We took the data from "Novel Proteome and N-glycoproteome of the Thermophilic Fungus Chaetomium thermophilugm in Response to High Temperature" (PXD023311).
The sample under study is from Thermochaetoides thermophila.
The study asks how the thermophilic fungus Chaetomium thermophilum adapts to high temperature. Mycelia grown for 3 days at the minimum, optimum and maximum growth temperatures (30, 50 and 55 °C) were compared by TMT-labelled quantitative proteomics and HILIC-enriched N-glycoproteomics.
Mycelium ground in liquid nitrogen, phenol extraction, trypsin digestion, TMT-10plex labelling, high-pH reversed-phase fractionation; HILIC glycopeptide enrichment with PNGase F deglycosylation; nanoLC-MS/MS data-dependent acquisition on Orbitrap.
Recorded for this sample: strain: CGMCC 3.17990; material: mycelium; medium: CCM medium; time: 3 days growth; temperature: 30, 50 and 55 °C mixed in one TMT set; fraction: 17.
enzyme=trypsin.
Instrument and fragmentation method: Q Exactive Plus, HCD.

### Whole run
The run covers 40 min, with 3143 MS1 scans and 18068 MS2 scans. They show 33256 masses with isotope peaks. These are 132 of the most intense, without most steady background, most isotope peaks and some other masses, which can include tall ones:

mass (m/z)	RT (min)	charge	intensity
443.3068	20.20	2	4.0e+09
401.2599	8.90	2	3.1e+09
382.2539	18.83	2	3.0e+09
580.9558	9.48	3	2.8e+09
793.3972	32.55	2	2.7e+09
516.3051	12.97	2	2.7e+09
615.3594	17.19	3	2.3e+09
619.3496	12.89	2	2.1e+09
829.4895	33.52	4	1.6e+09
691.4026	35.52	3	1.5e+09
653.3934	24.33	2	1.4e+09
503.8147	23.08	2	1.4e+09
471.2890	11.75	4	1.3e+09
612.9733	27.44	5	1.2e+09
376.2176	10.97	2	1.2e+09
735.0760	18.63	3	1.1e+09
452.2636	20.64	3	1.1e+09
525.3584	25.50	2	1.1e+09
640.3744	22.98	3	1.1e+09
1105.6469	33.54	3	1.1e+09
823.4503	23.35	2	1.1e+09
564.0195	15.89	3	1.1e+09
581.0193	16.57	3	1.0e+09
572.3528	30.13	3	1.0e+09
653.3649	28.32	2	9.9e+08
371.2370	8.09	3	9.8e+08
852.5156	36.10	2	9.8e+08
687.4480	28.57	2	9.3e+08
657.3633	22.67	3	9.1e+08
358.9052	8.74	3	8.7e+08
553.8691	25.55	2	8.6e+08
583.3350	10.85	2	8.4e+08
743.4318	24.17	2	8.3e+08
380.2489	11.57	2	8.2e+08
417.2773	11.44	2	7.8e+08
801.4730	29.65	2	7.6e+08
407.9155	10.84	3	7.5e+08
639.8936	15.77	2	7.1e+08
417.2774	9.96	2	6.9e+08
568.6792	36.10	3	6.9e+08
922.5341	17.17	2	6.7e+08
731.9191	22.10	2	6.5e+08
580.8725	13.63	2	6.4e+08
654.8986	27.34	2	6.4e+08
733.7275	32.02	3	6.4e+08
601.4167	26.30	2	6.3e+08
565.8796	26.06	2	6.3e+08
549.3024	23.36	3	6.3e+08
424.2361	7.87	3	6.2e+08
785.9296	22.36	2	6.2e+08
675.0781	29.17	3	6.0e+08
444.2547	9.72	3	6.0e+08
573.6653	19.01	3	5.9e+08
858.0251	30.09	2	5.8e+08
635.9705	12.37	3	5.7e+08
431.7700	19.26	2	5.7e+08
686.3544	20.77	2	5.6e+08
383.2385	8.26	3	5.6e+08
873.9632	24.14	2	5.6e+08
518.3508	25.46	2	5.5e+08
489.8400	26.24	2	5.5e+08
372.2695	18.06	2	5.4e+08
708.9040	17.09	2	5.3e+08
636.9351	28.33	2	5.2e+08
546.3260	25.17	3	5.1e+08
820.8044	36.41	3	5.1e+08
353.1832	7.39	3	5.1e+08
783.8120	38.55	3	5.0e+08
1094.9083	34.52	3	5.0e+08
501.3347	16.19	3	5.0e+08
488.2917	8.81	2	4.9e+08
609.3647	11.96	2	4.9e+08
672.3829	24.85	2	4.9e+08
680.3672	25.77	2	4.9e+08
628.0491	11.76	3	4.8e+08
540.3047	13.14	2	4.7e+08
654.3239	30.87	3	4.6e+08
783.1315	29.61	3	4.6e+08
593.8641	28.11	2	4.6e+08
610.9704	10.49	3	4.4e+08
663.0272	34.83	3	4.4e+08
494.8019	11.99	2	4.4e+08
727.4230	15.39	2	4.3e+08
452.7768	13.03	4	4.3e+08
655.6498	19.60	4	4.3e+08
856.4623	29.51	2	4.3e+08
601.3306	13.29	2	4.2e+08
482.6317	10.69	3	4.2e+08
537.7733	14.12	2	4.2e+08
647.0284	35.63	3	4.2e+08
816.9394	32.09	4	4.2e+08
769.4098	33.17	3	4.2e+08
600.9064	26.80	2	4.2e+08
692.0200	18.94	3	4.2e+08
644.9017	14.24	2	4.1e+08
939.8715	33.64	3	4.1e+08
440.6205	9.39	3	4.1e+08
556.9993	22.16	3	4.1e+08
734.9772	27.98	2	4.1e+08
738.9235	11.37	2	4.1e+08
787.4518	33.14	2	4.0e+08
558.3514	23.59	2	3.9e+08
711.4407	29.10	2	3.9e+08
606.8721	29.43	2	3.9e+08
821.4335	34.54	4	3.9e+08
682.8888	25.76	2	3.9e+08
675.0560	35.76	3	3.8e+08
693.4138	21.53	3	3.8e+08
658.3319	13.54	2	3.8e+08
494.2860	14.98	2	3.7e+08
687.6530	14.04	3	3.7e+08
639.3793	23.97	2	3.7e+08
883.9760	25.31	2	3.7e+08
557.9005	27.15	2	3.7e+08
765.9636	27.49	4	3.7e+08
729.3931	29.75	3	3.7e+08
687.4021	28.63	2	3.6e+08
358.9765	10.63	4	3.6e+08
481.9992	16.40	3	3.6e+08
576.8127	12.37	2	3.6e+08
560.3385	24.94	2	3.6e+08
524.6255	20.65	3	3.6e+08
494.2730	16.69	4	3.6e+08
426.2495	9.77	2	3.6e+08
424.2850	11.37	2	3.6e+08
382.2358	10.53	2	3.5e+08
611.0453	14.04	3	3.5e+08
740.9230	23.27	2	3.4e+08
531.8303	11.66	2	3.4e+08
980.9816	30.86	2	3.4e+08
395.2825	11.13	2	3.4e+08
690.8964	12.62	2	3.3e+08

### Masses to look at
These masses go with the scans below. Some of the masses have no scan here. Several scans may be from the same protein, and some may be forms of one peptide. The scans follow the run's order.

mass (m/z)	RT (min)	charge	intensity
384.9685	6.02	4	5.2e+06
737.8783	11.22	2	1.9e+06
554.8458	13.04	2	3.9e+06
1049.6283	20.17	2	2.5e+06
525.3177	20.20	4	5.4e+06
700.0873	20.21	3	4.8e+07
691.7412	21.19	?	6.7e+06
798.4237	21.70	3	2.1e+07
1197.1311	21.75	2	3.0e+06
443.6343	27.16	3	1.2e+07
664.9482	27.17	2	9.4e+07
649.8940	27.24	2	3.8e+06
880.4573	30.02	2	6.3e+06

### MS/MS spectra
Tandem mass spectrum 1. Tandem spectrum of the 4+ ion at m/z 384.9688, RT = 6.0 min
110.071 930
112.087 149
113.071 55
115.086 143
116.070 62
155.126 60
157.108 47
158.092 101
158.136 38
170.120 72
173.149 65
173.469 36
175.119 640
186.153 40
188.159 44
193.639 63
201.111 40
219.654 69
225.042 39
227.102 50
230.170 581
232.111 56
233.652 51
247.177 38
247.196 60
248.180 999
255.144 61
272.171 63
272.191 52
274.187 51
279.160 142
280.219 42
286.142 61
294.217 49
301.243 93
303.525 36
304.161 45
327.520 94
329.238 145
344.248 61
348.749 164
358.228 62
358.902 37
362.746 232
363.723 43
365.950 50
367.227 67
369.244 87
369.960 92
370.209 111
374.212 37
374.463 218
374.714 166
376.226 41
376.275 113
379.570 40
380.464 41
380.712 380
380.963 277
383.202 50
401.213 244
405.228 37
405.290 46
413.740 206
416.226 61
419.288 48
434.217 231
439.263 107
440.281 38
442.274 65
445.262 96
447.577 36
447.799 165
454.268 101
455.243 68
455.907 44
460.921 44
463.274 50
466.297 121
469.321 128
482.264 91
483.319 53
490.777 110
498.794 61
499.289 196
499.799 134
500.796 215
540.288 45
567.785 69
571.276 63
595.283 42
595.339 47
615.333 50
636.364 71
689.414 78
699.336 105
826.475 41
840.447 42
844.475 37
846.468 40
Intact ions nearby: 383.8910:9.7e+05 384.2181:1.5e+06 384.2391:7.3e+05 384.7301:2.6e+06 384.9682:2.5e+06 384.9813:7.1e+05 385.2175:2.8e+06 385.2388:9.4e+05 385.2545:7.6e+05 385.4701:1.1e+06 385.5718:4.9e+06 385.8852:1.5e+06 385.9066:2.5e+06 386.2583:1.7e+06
Interpreted peaks:
m/z 175.119: y1 +R
m/z 304.161: y2 +E
m/z 401.213: y3 +P
m/z 201.111: y3(2+)
m/z 279.160: y4(2+) +R
m/z 193.639: b1(2+) +[+229.1629]-R
m/z 483.319: b2 +P
m/z 490.777: b6(2+)
m/z 327.520: b6(3+)
m/z 157.108: y1-18
m/z 158.092: y1-17
m/z 383.202: y3-18
m/z 540.288: y4-17
m/z 567.785: y9-17(2+)
m/z 466.297: b2-17
m/z 233.652: b2-17(2+)
m/z 595.339: b3-17
m/z 376.226: b4-17(2+)
m/z 482.264: b6-17(2+)
m/z 380.464: p-18(4+)
m/z 380.712: p-17(4+)
m/z 595.283: internal PERPD
m/z 112.087: R-17 immonium
m/z 230.170: tag ion
m/z 380.963: p-17(4+) 13C
Putative IDs: {"[+229.1629]-RPERPDRPER": "moderate"}
Source protein: Protein PAL1 (CTHT_0007960, G0RZX4, Chaetomium thermophilum), if the peptide is right

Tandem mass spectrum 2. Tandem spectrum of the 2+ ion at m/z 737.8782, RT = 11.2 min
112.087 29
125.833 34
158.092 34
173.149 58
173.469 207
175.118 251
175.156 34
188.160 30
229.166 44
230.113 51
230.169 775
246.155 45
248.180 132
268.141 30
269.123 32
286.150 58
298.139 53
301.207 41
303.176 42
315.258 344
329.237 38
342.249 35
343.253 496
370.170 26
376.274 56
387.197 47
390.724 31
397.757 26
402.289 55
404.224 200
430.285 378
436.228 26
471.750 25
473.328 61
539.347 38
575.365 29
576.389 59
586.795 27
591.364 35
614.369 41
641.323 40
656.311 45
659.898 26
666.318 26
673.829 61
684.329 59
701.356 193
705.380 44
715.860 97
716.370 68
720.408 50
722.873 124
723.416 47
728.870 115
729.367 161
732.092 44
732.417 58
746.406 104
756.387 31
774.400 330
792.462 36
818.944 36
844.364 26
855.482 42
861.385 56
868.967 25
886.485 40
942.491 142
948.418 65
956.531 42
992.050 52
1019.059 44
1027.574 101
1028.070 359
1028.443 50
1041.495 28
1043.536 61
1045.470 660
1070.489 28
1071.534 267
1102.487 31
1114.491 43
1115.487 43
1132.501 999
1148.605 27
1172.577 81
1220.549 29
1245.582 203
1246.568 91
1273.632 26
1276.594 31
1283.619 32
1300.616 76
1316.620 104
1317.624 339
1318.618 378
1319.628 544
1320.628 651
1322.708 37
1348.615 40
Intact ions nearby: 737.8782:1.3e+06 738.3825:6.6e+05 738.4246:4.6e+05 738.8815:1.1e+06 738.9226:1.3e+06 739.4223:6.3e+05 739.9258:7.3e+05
Interpreted peaks:
m/z 175.118: y1 +R
m/z 303.176: y2 +Q
m/z 404.224: y3 +T
m/z 701.356: y6 +PAE
m/z 861.385: y7 +C[+57.0215]
m/z 948.418: y8 +S
m/z 1045.470: y9 +P
m/z 1132.501: y10 +S
m/z 343.253: b1 +[+229.1629]-I
m/z 430.285: b2 +S
m/z 614.369: b4 +PS
m/z 774.400: b5 +C[+57.0215]
m/z 942.491: b7 +PA
m/z 1071.534: b8 +E
m/z 1172.577: b9 +T
m/z 158.092: y1-17
m/z 286.150: y2-17
m/z 387.197: y3-17
m/z 684.329: y6-17
m/z 844.364: y7-17
m/z 1028.443: y9-17
m/z 1114.491: y10-18
m/z 756.387: b5-18
m/z 1283.619: b10-17
m/z 315.258: a1
m/z 402.289: a2
m/z 746.406: a5
m/z 1043.536: a8
m/z 728.870: p-18(2+)
m/z 729.367: p-17(2+)
m/z 230.113: internal TQ
m/z 298.139: internal PAE
m/z 112.087: R-17 immonium
m/z 230.169: tag ion
m/z 1115.487: y10-18 13C
Putative IDs: {"[+229.1629]-ISPSC[+57.0215]PAETQR": "very high"}
Source protein: Arginine N-methyltransferase 2-like protein (CTHT_0057220, G0SCH2, Chaetomium thermophilum)

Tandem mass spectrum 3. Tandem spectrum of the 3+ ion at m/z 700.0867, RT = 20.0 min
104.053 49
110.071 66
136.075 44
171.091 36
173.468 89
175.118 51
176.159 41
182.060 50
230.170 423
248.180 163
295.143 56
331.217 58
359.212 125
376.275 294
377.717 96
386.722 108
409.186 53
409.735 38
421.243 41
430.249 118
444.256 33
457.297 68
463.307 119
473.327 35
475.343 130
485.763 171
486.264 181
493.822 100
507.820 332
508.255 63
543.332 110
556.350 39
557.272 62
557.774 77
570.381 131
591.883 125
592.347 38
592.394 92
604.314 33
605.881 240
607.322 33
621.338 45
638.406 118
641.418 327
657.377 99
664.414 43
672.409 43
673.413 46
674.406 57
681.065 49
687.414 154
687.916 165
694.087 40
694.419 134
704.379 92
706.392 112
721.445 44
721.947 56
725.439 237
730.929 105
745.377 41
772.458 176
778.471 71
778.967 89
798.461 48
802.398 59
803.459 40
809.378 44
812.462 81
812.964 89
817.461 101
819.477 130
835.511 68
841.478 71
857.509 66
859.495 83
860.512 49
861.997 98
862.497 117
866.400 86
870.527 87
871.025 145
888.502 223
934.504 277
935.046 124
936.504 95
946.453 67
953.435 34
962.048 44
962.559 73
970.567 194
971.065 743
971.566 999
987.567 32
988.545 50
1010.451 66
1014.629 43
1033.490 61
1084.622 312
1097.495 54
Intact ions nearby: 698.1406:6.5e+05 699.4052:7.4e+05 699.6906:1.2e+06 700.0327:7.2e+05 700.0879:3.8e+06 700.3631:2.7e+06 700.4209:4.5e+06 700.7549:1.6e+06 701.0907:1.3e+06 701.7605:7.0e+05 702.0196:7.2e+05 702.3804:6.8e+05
Interpreted peaks:
m/z 376.275: y1 +K[+229.1629]
m/z 475.343: y2 +V
m/z 638.406: y3 +Y
m/z 725.439: y4 +S
m/z 888.502: y5 +Y
m/z 987.567: y6 +V
m/z 1084.622: y7 +P
m/z 721.445: y8(2+) +K[+229.1629]
m/z 778.471: y9(2+) +N
m/z 870.527: y11(2+) +AI
m/z 359.212: b1 +[+229.1629]-E
m/z 430.249: b2 +A
m/z 543.332: b3 +I
m/z 657.377: b4 +N
m/z 1014.629: b5 +K[+229.1629]
m/z 507.820: b5(2+)
m/z 556.350: b6(2+) +P
m/z 605.881: b7(2+) +V
m/z 687.414: b8(2+) +Y
m/z 730.929: b9(2+) +S
m/z 812.462: b10(2+) +Y
m/z 861.997: b11(2+) +V
m/z 803.459: b10-18(2+)
m/z 331.217: a1
m/z 694.087: p-18(3+)
m/z 694.419: p-17(3+)
m/z 136.075: Y immonium
m/z 230.170: tag ion
m/z 687.916: b8(2+) 13C
m/z 721.947: y8(2+) 13C
m/z 778.967: y9(2+) 13C
m/z 812.964: b10(2+) 13C
m/z 862.497: b11(2+) 13C
m/z 871.025: y11(2+) 13C
Putative IDs: {"[+229.1629]-EAINK[+229.1629]PVYSYVK[+229.1629]": "very high"}
Source protein: Ysc84 actin-binding domain-containing protein (CTHT_0020290, G0S3A4, Chaetomium thermophilum)

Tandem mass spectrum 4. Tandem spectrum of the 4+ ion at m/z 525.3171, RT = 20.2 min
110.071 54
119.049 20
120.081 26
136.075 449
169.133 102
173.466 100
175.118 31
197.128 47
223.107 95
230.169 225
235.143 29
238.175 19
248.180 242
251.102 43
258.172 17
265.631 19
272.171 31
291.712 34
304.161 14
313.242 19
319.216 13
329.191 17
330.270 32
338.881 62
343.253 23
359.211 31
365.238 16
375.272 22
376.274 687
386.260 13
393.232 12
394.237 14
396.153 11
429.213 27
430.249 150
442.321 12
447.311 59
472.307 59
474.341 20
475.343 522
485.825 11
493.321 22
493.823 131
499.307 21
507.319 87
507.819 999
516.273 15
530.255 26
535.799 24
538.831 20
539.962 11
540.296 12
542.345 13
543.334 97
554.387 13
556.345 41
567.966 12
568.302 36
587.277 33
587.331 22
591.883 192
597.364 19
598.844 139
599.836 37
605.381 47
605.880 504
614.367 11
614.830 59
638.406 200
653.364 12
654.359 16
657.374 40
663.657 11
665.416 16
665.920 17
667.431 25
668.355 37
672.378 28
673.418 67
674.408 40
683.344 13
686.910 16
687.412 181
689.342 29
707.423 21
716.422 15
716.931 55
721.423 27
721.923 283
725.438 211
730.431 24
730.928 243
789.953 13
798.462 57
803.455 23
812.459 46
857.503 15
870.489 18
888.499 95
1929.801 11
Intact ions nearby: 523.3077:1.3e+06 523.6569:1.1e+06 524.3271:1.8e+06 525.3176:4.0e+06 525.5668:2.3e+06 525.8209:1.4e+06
The same neutral mass as scan 3, at another charge and at about the same time. Shared peaks include scan 3's b8(2+), b9(2+), b10(2+), y1, y2, y3, y4 and y5.
Interpreted peaks:
m/z 376.274: y1 +K[+229.1629]
m/z 475.343: y2 +V
m/z 238.175: y2(2+)
m/z 638.406: y3 +Y
m/z 725.438: y4 +S
m/z 888.499: y5 +Y
m/z 359.211: b1 +[+229.1629]-E
m/z 430.249: b2 +A
m/z 543.334: b3 +I
m/z 657.374: b4 +N
m/z 507.819: b5(2+) +K[+229.1629]
m/z 556.345: b6(2+) +P
m/z 605.880: b7(2+) +V
m/z 687.412: b8(2+) +Y
m/z 730.928: b9(2+) +S
m/z 812.459: b10(2+) +Y
m/z 707.423: y4-18
m/z 870.489: y5-18
m/z 499.307: b5-17(2+)
m/z 597.364: b7-17(2+)
m/z 721.923: b9-18(2+)
m/z 803.455: b10-18(2+)
m/z 169.133: internal PV-28
m/z 197.128: internal PV
m/z 223.107: internal YS-28
m/z 251.102: internal YS
m/z 472.307: internal NK[+229.1629]
m/z 554.387: internal K[+229.1629]PV
m/z 136.075: Y immonium
m/z 230.169: tag ion
Putative IDs: {"[+229.1629]-EAINK[+229.1629]PVYSYVK[+229.1629]": "very high"}
Source protein: Ysc84 actin-binding domain-containing protein (CTHT_0020290, G0S3A4, Chaetomium thermophilum)

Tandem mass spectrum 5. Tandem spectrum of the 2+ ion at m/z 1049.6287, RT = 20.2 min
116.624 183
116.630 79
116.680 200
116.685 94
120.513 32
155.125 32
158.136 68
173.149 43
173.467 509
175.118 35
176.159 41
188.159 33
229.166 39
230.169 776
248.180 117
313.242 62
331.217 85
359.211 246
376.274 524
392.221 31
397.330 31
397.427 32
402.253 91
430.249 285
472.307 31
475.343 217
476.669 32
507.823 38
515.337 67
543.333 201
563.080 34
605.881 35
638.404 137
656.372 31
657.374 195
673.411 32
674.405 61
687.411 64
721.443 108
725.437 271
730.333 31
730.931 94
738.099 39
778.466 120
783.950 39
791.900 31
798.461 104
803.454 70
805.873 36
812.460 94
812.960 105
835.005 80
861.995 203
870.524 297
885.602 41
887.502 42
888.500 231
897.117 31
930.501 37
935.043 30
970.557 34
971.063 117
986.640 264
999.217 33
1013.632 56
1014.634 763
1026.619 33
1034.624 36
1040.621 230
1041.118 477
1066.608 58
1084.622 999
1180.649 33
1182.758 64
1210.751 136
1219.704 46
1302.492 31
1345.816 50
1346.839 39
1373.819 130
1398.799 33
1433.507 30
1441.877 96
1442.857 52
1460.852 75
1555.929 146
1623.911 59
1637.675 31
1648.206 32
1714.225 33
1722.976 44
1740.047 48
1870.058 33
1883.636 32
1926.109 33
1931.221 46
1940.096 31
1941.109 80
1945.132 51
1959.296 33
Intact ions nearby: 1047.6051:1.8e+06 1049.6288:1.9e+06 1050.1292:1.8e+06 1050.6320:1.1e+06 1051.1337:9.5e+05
The same neutral mass as scan 4, in a different charge state and at about the same time. Recurring here: scan 4's b8(2+), b9(2+), b10(2+), y1, y2, y3, y4 and y5.
Interpreted peaks:
m/z 376.274: y1 +K[+229.1629]
m/z 475.343: y2 +V
m/z 638.404: y3 +Y
m/z 725.437: y4 +S
m/z 888.500: y5 +Y
m/z 1084.622: y7 +PV
m/z 1441.877: y8 +K[+229.1629]
m/z 721.443: y8(2+)
m/z 1555.929: y9 +N
m/z 778.466: y9(2+)
m/z 835.005: y10(2+) +I
m/z 1740.047: y11 +A
m/z 870.524: y11(2+)
m/z 359.211: b1 +[+229.1629]-E
m/z 430.249: b2 +A
m/z 543.333: b3 +I
m/z 657.374: b4 +N
m/z 1014.634: b5 +K[+229.1629]
m/z 1210.751: b7 +PV
m/z 605.881: b7(2+)
m/z 1373.819: b8 +Y
m/z 687.411: b8(2+)
m/z 1460.852: b9 +S
m/z 730.931: b9(2+)
m/z 1623.911: b10 +Y
m/z 812.460: b10(2+)
m/z 1722.976: b11 +V
m/z 861.995: b11(2+)
m/z 1066.608: y7-18
m/z 803.454: b10-18(2+)
m/z 331.217: a1
m/z 402.253: a2
m/z 515.337: a3
m/z 986.640: a5
m/z 1182.758: a7
m/z 1345.816: a8
m/z 1040.621: p-18(2+)
m/z 1041.118: p-17(2+)
m/z 472.307: internal NK[+229.1629]
m/z 230.169: tag ion
m/z 812.960: b10(2+) 13C
Putative IDs: {"[+229.1629]-EAINK[+229.1629]PVYSYVK[+229.1629]": "very high"}
Source protein: Ysc84 actin-binding domain-containing protein (CTHT_0020290, G0S3A4, Chaetomium thermophilum)

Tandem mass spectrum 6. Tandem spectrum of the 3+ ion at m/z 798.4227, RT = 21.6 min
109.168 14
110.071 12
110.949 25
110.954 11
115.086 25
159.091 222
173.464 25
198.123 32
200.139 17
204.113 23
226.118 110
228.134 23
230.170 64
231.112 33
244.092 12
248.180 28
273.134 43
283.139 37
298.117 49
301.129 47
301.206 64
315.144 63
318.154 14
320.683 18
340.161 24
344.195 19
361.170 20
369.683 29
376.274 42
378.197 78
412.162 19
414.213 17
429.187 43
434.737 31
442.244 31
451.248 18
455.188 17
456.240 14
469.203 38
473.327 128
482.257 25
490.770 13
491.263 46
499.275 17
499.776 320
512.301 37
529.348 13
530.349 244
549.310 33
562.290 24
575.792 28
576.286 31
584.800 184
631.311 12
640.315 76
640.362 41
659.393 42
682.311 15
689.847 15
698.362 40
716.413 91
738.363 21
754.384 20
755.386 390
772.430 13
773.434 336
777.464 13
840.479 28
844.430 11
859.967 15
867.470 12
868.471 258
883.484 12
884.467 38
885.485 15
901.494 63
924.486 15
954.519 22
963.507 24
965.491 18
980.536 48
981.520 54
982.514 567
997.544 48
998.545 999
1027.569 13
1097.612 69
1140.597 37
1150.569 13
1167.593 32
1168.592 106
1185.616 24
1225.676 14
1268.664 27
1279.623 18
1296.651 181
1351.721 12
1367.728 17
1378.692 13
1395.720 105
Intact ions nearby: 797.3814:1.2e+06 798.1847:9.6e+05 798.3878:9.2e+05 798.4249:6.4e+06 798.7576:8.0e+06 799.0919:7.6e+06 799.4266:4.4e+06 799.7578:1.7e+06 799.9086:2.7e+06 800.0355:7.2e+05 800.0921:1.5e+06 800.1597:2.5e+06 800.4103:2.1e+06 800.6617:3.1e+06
Interpreted peaks:
m/z 376.274: y1 +K[+229.1629]
m/z 473.327: y2 +P
m/z 530.349: y3 +G
m/z 659.393: y4 +E
m/z 716.413: y5 +G
m/z 773.434: y6 +G
m/z 901.494: y7 +Q
m/z 451.248: y7(2+)
m/z 998.545: y8 +P
m/z 499.776: y8(2+)
m/z 1097.612: y9 +V
m/z 549.310: y9(2+)
m/z 1225.676: y10 +Q
m/z 698.362: y17(3+)
m/z 301.206: b1 +[+229.1629]-A
m/z 512.301: b3 +PN
m/z 640.362: b4 +Q
m/z 755.386: b5 +D
m/z 868.471: b6 +I
m/z 982.514: b7 +N
m/z 1168.592: b8 +W
m/z 1296.651: b9 +Q
m/z 1395.720: b10 +V
m/z 883.484: y7-18
m/z 884.467: y7-17
m/z 442.244: y7-18(2+)
m/z 980.536: y8-18
m/z 981.520: y8-17
m/z 490.770: y8-18(2+)
m/z 491.263: y8-17(2+)
m/z 738.363: b5-17
m/z 965.491: b7-17
m/z 1279.623: b9-17
m/z 1378.692: b10-17
m/z 840.479: a6
m/z 954.519: a7
m/z 1140.597: a8
m/z 1268.664: a9
m/z 1367.728: a10
m/z 198.123: internal PQ-28
m/z 200.139: internal IN-28
m/z 226.118: internal PQ
m/z 228.134: internal IN
m/z 244.092: internal QD
m/z 273.134: internal NW-28
m/z 283.139: internal PQG
m/z 301.129: internal NW
m/z 315.144: internal WQ
m/z 340.161: internal PNQ
m/z 414.213: internal INW
m/z 429.187: internal NWQ
m/z 455.188: internal PNQD
m/z 469.203: internal PQGGE
m/z 682.311: internal PNQDIN
m/z 159.091: W immonium
m/z 230.170: tag ion
Putative IDs: {"[+229.1629]-APNQDINWQVPQGGEGPK[+229.1629]": "very high"}
Source protein: Electron transfer flavoprotein-ubiquinone oxidoreductase (CTHT_0042730, G0SAL7, Chaetomium thermophilum)

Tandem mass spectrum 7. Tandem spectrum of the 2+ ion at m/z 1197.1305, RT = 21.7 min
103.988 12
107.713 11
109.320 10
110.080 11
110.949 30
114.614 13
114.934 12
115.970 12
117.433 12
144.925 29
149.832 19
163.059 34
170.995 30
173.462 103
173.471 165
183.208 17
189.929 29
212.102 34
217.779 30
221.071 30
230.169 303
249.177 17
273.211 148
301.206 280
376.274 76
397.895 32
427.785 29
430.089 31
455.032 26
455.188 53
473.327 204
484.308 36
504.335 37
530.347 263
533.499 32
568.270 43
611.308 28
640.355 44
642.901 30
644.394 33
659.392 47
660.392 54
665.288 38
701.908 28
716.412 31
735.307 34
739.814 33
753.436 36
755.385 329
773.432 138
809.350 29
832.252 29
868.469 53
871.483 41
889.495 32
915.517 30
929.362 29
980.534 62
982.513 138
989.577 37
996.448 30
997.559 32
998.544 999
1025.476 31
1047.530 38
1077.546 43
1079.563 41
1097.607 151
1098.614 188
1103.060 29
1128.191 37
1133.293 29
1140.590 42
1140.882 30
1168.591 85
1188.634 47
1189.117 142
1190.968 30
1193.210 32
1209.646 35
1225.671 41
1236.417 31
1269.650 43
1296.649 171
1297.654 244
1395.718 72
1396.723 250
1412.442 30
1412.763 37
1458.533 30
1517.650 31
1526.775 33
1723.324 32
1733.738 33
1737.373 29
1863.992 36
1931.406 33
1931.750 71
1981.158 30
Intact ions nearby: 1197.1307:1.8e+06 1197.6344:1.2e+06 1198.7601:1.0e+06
Same neutral mass as scan 6, at another charge and at about the same time. Shared peaks include that scan's y2, y3, y4, y5, y6, y8, y9 and y10.
Interpreted peaks:
m/z 376.274: y1 +K[+229.1629]
m/z 473.327: y2 +P
m/z 530.347: y3 +G
m/z 659.392: y4 +E
m/z 716.412: y5 +G
m/z 773.432: y6 +G
m/z 998.544: y8 +PQ
m/z 1097.607: y9 +V
m/z 1225.671: y10 +Q
m/z 301.206: b1 +[+229.1629]-A
m/z 640.355: b4 +PNQ
m/z 755.385: b5 +D
m/z 868.469: b6 +I
m/z 982.513: b7 +N
m/z 1168.591: b8 +W
m/z 1296.649: b9 +Q
m/z 1395.718: b10 +V
m/z 980.534: y8-18
m/z 273.211: a1
m/z 484.308: a3
m/z 1140.590: a8
m/z 212.102: internal PN
m/z 455.188: internal PNQD
m/z 568.270: internal PNQDI
m/z 230.169: tag ion
m/z 1098.614: y9 13C
m/z 1297.654: b9 13C
Putative IDs: {"[+229.1629]-APNQDINWQVPQGGEGPK[+229.1629]": "very high"}
Source protein: Electron transfer flavoprotein-ubiquinone oxidoreductase (CTHT_0042730, G0SAL7, Chaetomium thermophilum)

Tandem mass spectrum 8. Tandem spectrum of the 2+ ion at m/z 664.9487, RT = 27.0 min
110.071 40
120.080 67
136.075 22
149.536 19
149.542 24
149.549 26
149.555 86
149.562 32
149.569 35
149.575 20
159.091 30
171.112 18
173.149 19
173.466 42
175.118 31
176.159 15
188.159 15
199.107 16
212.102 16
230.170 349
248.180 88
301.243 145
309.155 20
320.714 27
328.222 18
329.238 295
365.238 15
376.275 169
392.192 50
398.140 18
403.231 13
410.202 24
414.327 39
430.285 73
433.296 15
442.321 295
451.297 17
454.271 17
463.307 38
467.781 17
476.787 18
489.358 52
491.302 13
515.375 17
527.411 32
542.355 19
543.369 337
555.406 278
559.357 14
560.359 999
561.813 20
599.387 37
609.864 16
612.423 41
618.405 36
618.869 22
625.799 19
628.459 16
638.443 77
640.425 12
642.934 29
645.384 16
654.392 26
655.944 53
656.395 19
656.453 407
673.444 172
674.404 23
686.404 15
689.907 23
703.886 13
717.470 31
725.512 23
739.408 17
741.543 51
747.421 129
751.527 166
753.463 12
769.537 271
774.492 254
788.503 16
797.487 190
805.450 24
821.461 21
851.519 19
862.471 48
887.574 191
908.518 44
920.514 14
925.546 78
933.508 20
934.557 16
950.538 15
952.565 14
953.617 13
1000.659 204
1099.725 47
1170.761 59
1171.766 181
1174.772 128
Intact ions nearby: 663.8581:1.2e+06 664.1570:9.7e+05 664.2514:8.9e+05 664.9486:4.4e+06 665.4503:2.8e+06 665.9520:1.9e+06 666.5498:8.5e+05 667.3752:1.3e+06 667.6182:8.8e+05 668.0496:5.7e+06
Interpreted peaks:
m/z 376.275: y1 +K[+229.1629]
m/z 463.307: y2 +S
m/z 560.359: y3 +P
m/z 673.444: y4 +I
m/z 774.492: y5 +T
m/z 887.574: y6 +L
m/z 1000.659: y7 +L
m/z 329.238: b1 +[+229.1629]-V
m/z 442.321: b2 +L
m/z 555.406: b3 +L
m/z 656.453: b4 +T
m/z 769.537: b5 +I
m/z 953.617: b7 +PS
m/z 328.222: y4-18(2+)
m/z 638.443: b4-18
m/z 751.527: b5-18
m/z 301.243: a1
m/z 414.327: a2
m/z 527.411: a3
m/z 628.459: a4
m/z 741.543: a5
m/z 655.944: p-18(2+)
m/z 230.170: tag ion
Putative IDs: {"[+229.1629]-VLLTIPSK[+229.1629]": "very high"}
Source protein: Ysc84 actin-binding domain-containing protein (CTHT_0020290, G0S3A4, Chaetomium thermophilum)

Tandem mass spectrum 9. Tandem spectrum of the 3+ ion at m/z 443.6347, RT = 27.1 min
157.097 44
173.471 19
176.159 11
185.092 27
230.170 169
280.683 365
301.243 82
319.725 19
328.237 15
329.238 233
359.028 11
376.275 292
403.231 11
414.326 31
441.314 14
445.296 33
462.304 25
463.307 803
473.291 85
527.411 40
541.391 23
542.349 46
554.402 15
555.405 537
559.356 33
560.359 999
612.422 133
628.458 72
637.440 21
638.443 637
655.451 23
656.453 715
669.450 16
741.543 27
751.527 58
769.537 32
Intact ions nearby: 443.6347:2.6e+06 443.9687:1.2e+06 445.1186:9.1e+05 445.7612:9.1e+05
Same neutral mass as scan 8, in a different charge state and at about the same time. The peaks in common include scan 8's b1, b3, b4, b5, y1, y2 and y3.
Interpreted peaks:
m/z 376.275: y1 +K[+229.1629]
m/z 463.307: y2 +S
m/z 560.359: y3 +P
m/z 280.683: y3(2+)
m/z 329.238: b1 +[+229.1629]-V
m/z 555.405: b3 +LL
m/z 656.453: b4 +T
m/z 769.537: b5 +I
m/z 445.296: y2-18
m/z 542.349: y3-18
m/z 638.443: b4-18
m/z 751.527: b5-18
m/z 301.243: a1
m/z 414.326: a2
m/z 527.411: a3
m/z 628.458: a4
m/z 741.543: a5
m/z 157.097: internal PS-28
m/z 185.092: internal PS
m/z 230.170: tag ion
Putative IDs: {"[+229.1629]-VLLTIPSK[+229.1629]": "very high"}
Source protein: Ysc84 actin-binding domain-containing protein (CTHT_0020290, G0S3A4, Chaetomium thermophilum)

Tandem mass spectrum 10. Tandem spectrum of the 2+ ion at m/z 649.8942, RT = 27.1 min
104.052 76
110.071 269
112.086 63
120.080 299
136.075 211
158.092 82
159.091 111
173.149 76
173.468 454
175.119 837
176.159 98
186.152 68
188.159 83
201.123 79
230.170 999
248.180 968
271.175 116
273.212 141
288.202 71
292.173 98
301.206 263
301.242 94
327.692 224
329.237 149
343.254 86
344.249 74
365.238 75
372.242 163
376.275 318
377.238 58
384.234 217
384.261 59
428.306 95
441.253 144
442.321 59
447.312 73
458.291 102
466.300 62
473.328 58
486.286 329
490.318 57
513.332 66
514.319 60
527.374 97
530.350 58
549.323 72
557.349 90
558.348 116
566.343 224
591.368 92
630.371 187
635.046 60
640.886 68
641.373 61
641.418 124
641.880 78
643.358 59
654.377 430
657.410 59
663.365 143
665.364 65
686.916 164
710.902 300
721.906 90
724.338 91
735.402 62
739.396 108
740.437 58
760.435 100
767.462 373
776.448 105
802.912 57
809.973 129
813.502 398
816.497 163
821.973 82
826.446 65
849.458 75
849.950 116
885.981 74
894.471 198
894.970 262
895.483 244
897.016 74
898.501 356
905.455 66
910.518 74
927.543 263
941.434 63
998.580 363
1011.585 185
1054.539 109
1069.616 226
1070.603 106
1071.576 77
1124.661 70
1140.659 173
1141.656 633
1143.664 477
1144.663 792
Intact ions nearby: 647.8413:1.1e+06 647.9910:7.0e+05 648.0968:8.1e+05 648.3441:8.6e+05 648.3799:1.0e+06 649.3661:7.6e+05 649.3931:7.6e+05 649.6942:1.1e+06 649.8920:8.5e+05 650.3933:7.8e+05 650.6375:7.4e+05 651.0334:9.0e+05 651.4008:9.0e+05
Interpreted peaks:
m/z 175.119: y1 +R
m/z 288.202: y2 +L
m/z 813.502: y7
m/z 927.543: y8 +N
m/z 998.580: y9 +A
m/z 301.206: b1 +[+229.1629]-A
m/z 372.242: b2 +A
m/z 486.286: b3 +N
m/z 654.377: b5 +PA
m/z 767.462: b6 +I
m/z 898.501: b7 +M
m/z 1011.585: b8 +L
m/z 1124.661: b9 +L
m/z 158.092: y1-17
m/z 271.175: y2-17
m/z 384.261: y3-17
m/z 514.319: y4-18
m/z 910.518: y8-17
m/z 273.212: a1
m/z 344.249: a2
m/z 458.291: a3
m/z 640.886: p-18(2+)
m/z 104.052: M immonium
m/z 112.086: R-17 immonium
m/z 230.170: tag ion
Putative IDs: {"[+229.1629]-AANPAIMLLR": "very high"}
Source protein: tRNA-specific adenosine-34 deaminase subunit tad3-like protein (CTHT_0008340, G0S010, Chaetomium thermophilum)

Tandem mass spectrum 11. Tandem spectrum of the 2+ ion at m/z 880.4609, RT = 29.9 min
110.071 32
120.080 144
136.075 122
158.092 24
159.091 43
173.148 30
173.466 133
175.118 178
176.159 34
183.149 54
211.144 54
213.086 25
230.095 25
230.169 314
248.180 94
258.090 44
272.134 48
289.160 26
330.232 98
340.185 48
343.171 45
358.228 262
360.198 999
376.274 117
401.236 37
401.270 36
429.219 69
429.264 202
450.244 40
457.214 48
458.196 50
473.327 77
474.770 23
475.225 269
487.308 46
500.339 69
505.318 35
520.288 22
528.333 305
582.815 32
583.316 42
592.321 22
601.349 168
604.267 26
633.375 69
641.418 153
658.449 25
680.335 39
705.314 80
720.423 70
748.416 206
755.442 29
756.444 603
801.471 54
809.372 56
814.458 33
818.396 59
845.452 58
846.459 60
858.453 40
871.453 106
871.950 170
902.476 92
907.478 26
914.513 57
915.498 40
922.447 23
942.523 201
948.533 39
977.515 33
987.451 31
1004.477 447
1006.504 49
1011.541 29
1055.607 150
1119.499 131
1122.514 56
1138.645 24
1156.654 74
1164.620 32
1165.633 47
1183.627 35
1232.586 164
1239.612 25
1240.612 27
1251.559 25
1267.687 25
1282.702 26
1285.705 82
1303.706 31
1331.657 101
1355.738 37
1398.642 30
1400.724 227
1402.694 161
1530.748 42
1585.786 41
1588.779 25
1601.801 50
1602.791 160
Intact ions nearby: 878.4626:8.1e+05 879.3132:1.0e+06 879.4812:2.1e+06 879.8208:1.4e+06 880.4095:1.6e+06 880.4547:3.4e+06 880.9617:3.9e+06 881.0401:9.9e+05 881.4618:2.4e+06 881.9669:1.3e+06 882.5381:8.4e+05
Interpreted peaks: none made
Putative IDs: no peptide assigned
Seems to contain ions of: [+229.1629]-SGINFPC[+57.0215]YAFENQAETEGFAR (3+, m/z 879.75): y1 175.118, y4 450.244, b3 487.308, b4 601.349, y6 680.335, b5 748.416, y10 1122.514, y11 1251.559

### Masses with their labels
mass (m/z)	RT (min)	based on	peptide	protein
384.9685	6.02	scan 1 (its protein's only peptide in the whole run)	[+229.1629]-RPERPDRPER (uncertain)	Protein PAL1 (G0RZX4), if the peptide is right (rests on one peptide)
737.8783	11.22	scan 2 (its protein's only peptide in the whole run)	[+229.1629]-ISPSC[+57.0215]PAETQR	Arginine N-methyltransferase 2-like protein (G0SCH2) (rests on one peptide)
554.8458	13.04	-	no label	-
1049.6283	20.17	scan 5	[+229.1629]-EAINK[+229.1629]PVYSYVK[+229.1629]	Ysc84 actin-binding domain-containing protein (G0S3A4)
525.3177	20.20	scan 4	[+229.1629]-EAINK[+229.1629]PVYSYVK[+229.1629]	Ysc84 actin-binding domain-containing protein (G0S3A4)
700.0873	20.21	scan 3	[+229.1629]-EAINK[+229.1629]PVYSYVK[+229.1629]	Ysc84 actin-binding domain-containing protein (G0S3A4)
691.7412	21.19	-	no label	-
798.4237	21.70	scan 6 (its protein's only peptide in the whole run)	[+229.1629]-APNQDINWQVPQGGEGPK[+229.1629]	Electron transfer flavoprotein-ubiquinone oxidoreductase (G0SAL7) (rests on one peptide)
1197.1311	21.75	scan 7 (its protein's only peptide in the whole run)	[+229.1629]-APNQDINWQVPQGGEGPK[+229.1629]	Electron transfer flavoprotein-ubiquinone oxidoreductase (G0SAL7) (rests on one peptide)
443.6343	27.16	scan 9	[+229.1629]-VLLTIPSK[+229.1629]	Ysc84 actin-binding domain-containing protein (G0S3A4)
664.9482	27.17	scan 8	[+229.1629]-VLLTIPSK[+229.1629]	Ysc84 actin-binding domain-containing protein (G0S3A4)
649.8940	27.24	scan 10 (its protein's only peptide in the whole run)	[+229.1629]-AANPAIMLLR	tRNA-specific adenosine-34 deaminase subunit tad3-like protein (G0S010) (rests on one peptide)
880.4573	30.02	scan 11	no label	-

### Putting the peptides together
- Scans 3, 4, 5, 8 and 9: 2 peptides of Ysc84 actin-binding domain-containing protein (CTHT_0020290, G0S3A4, Chaetomium thermophilum). These scans cover residues 187-194 and 334-345 of its 540 residues.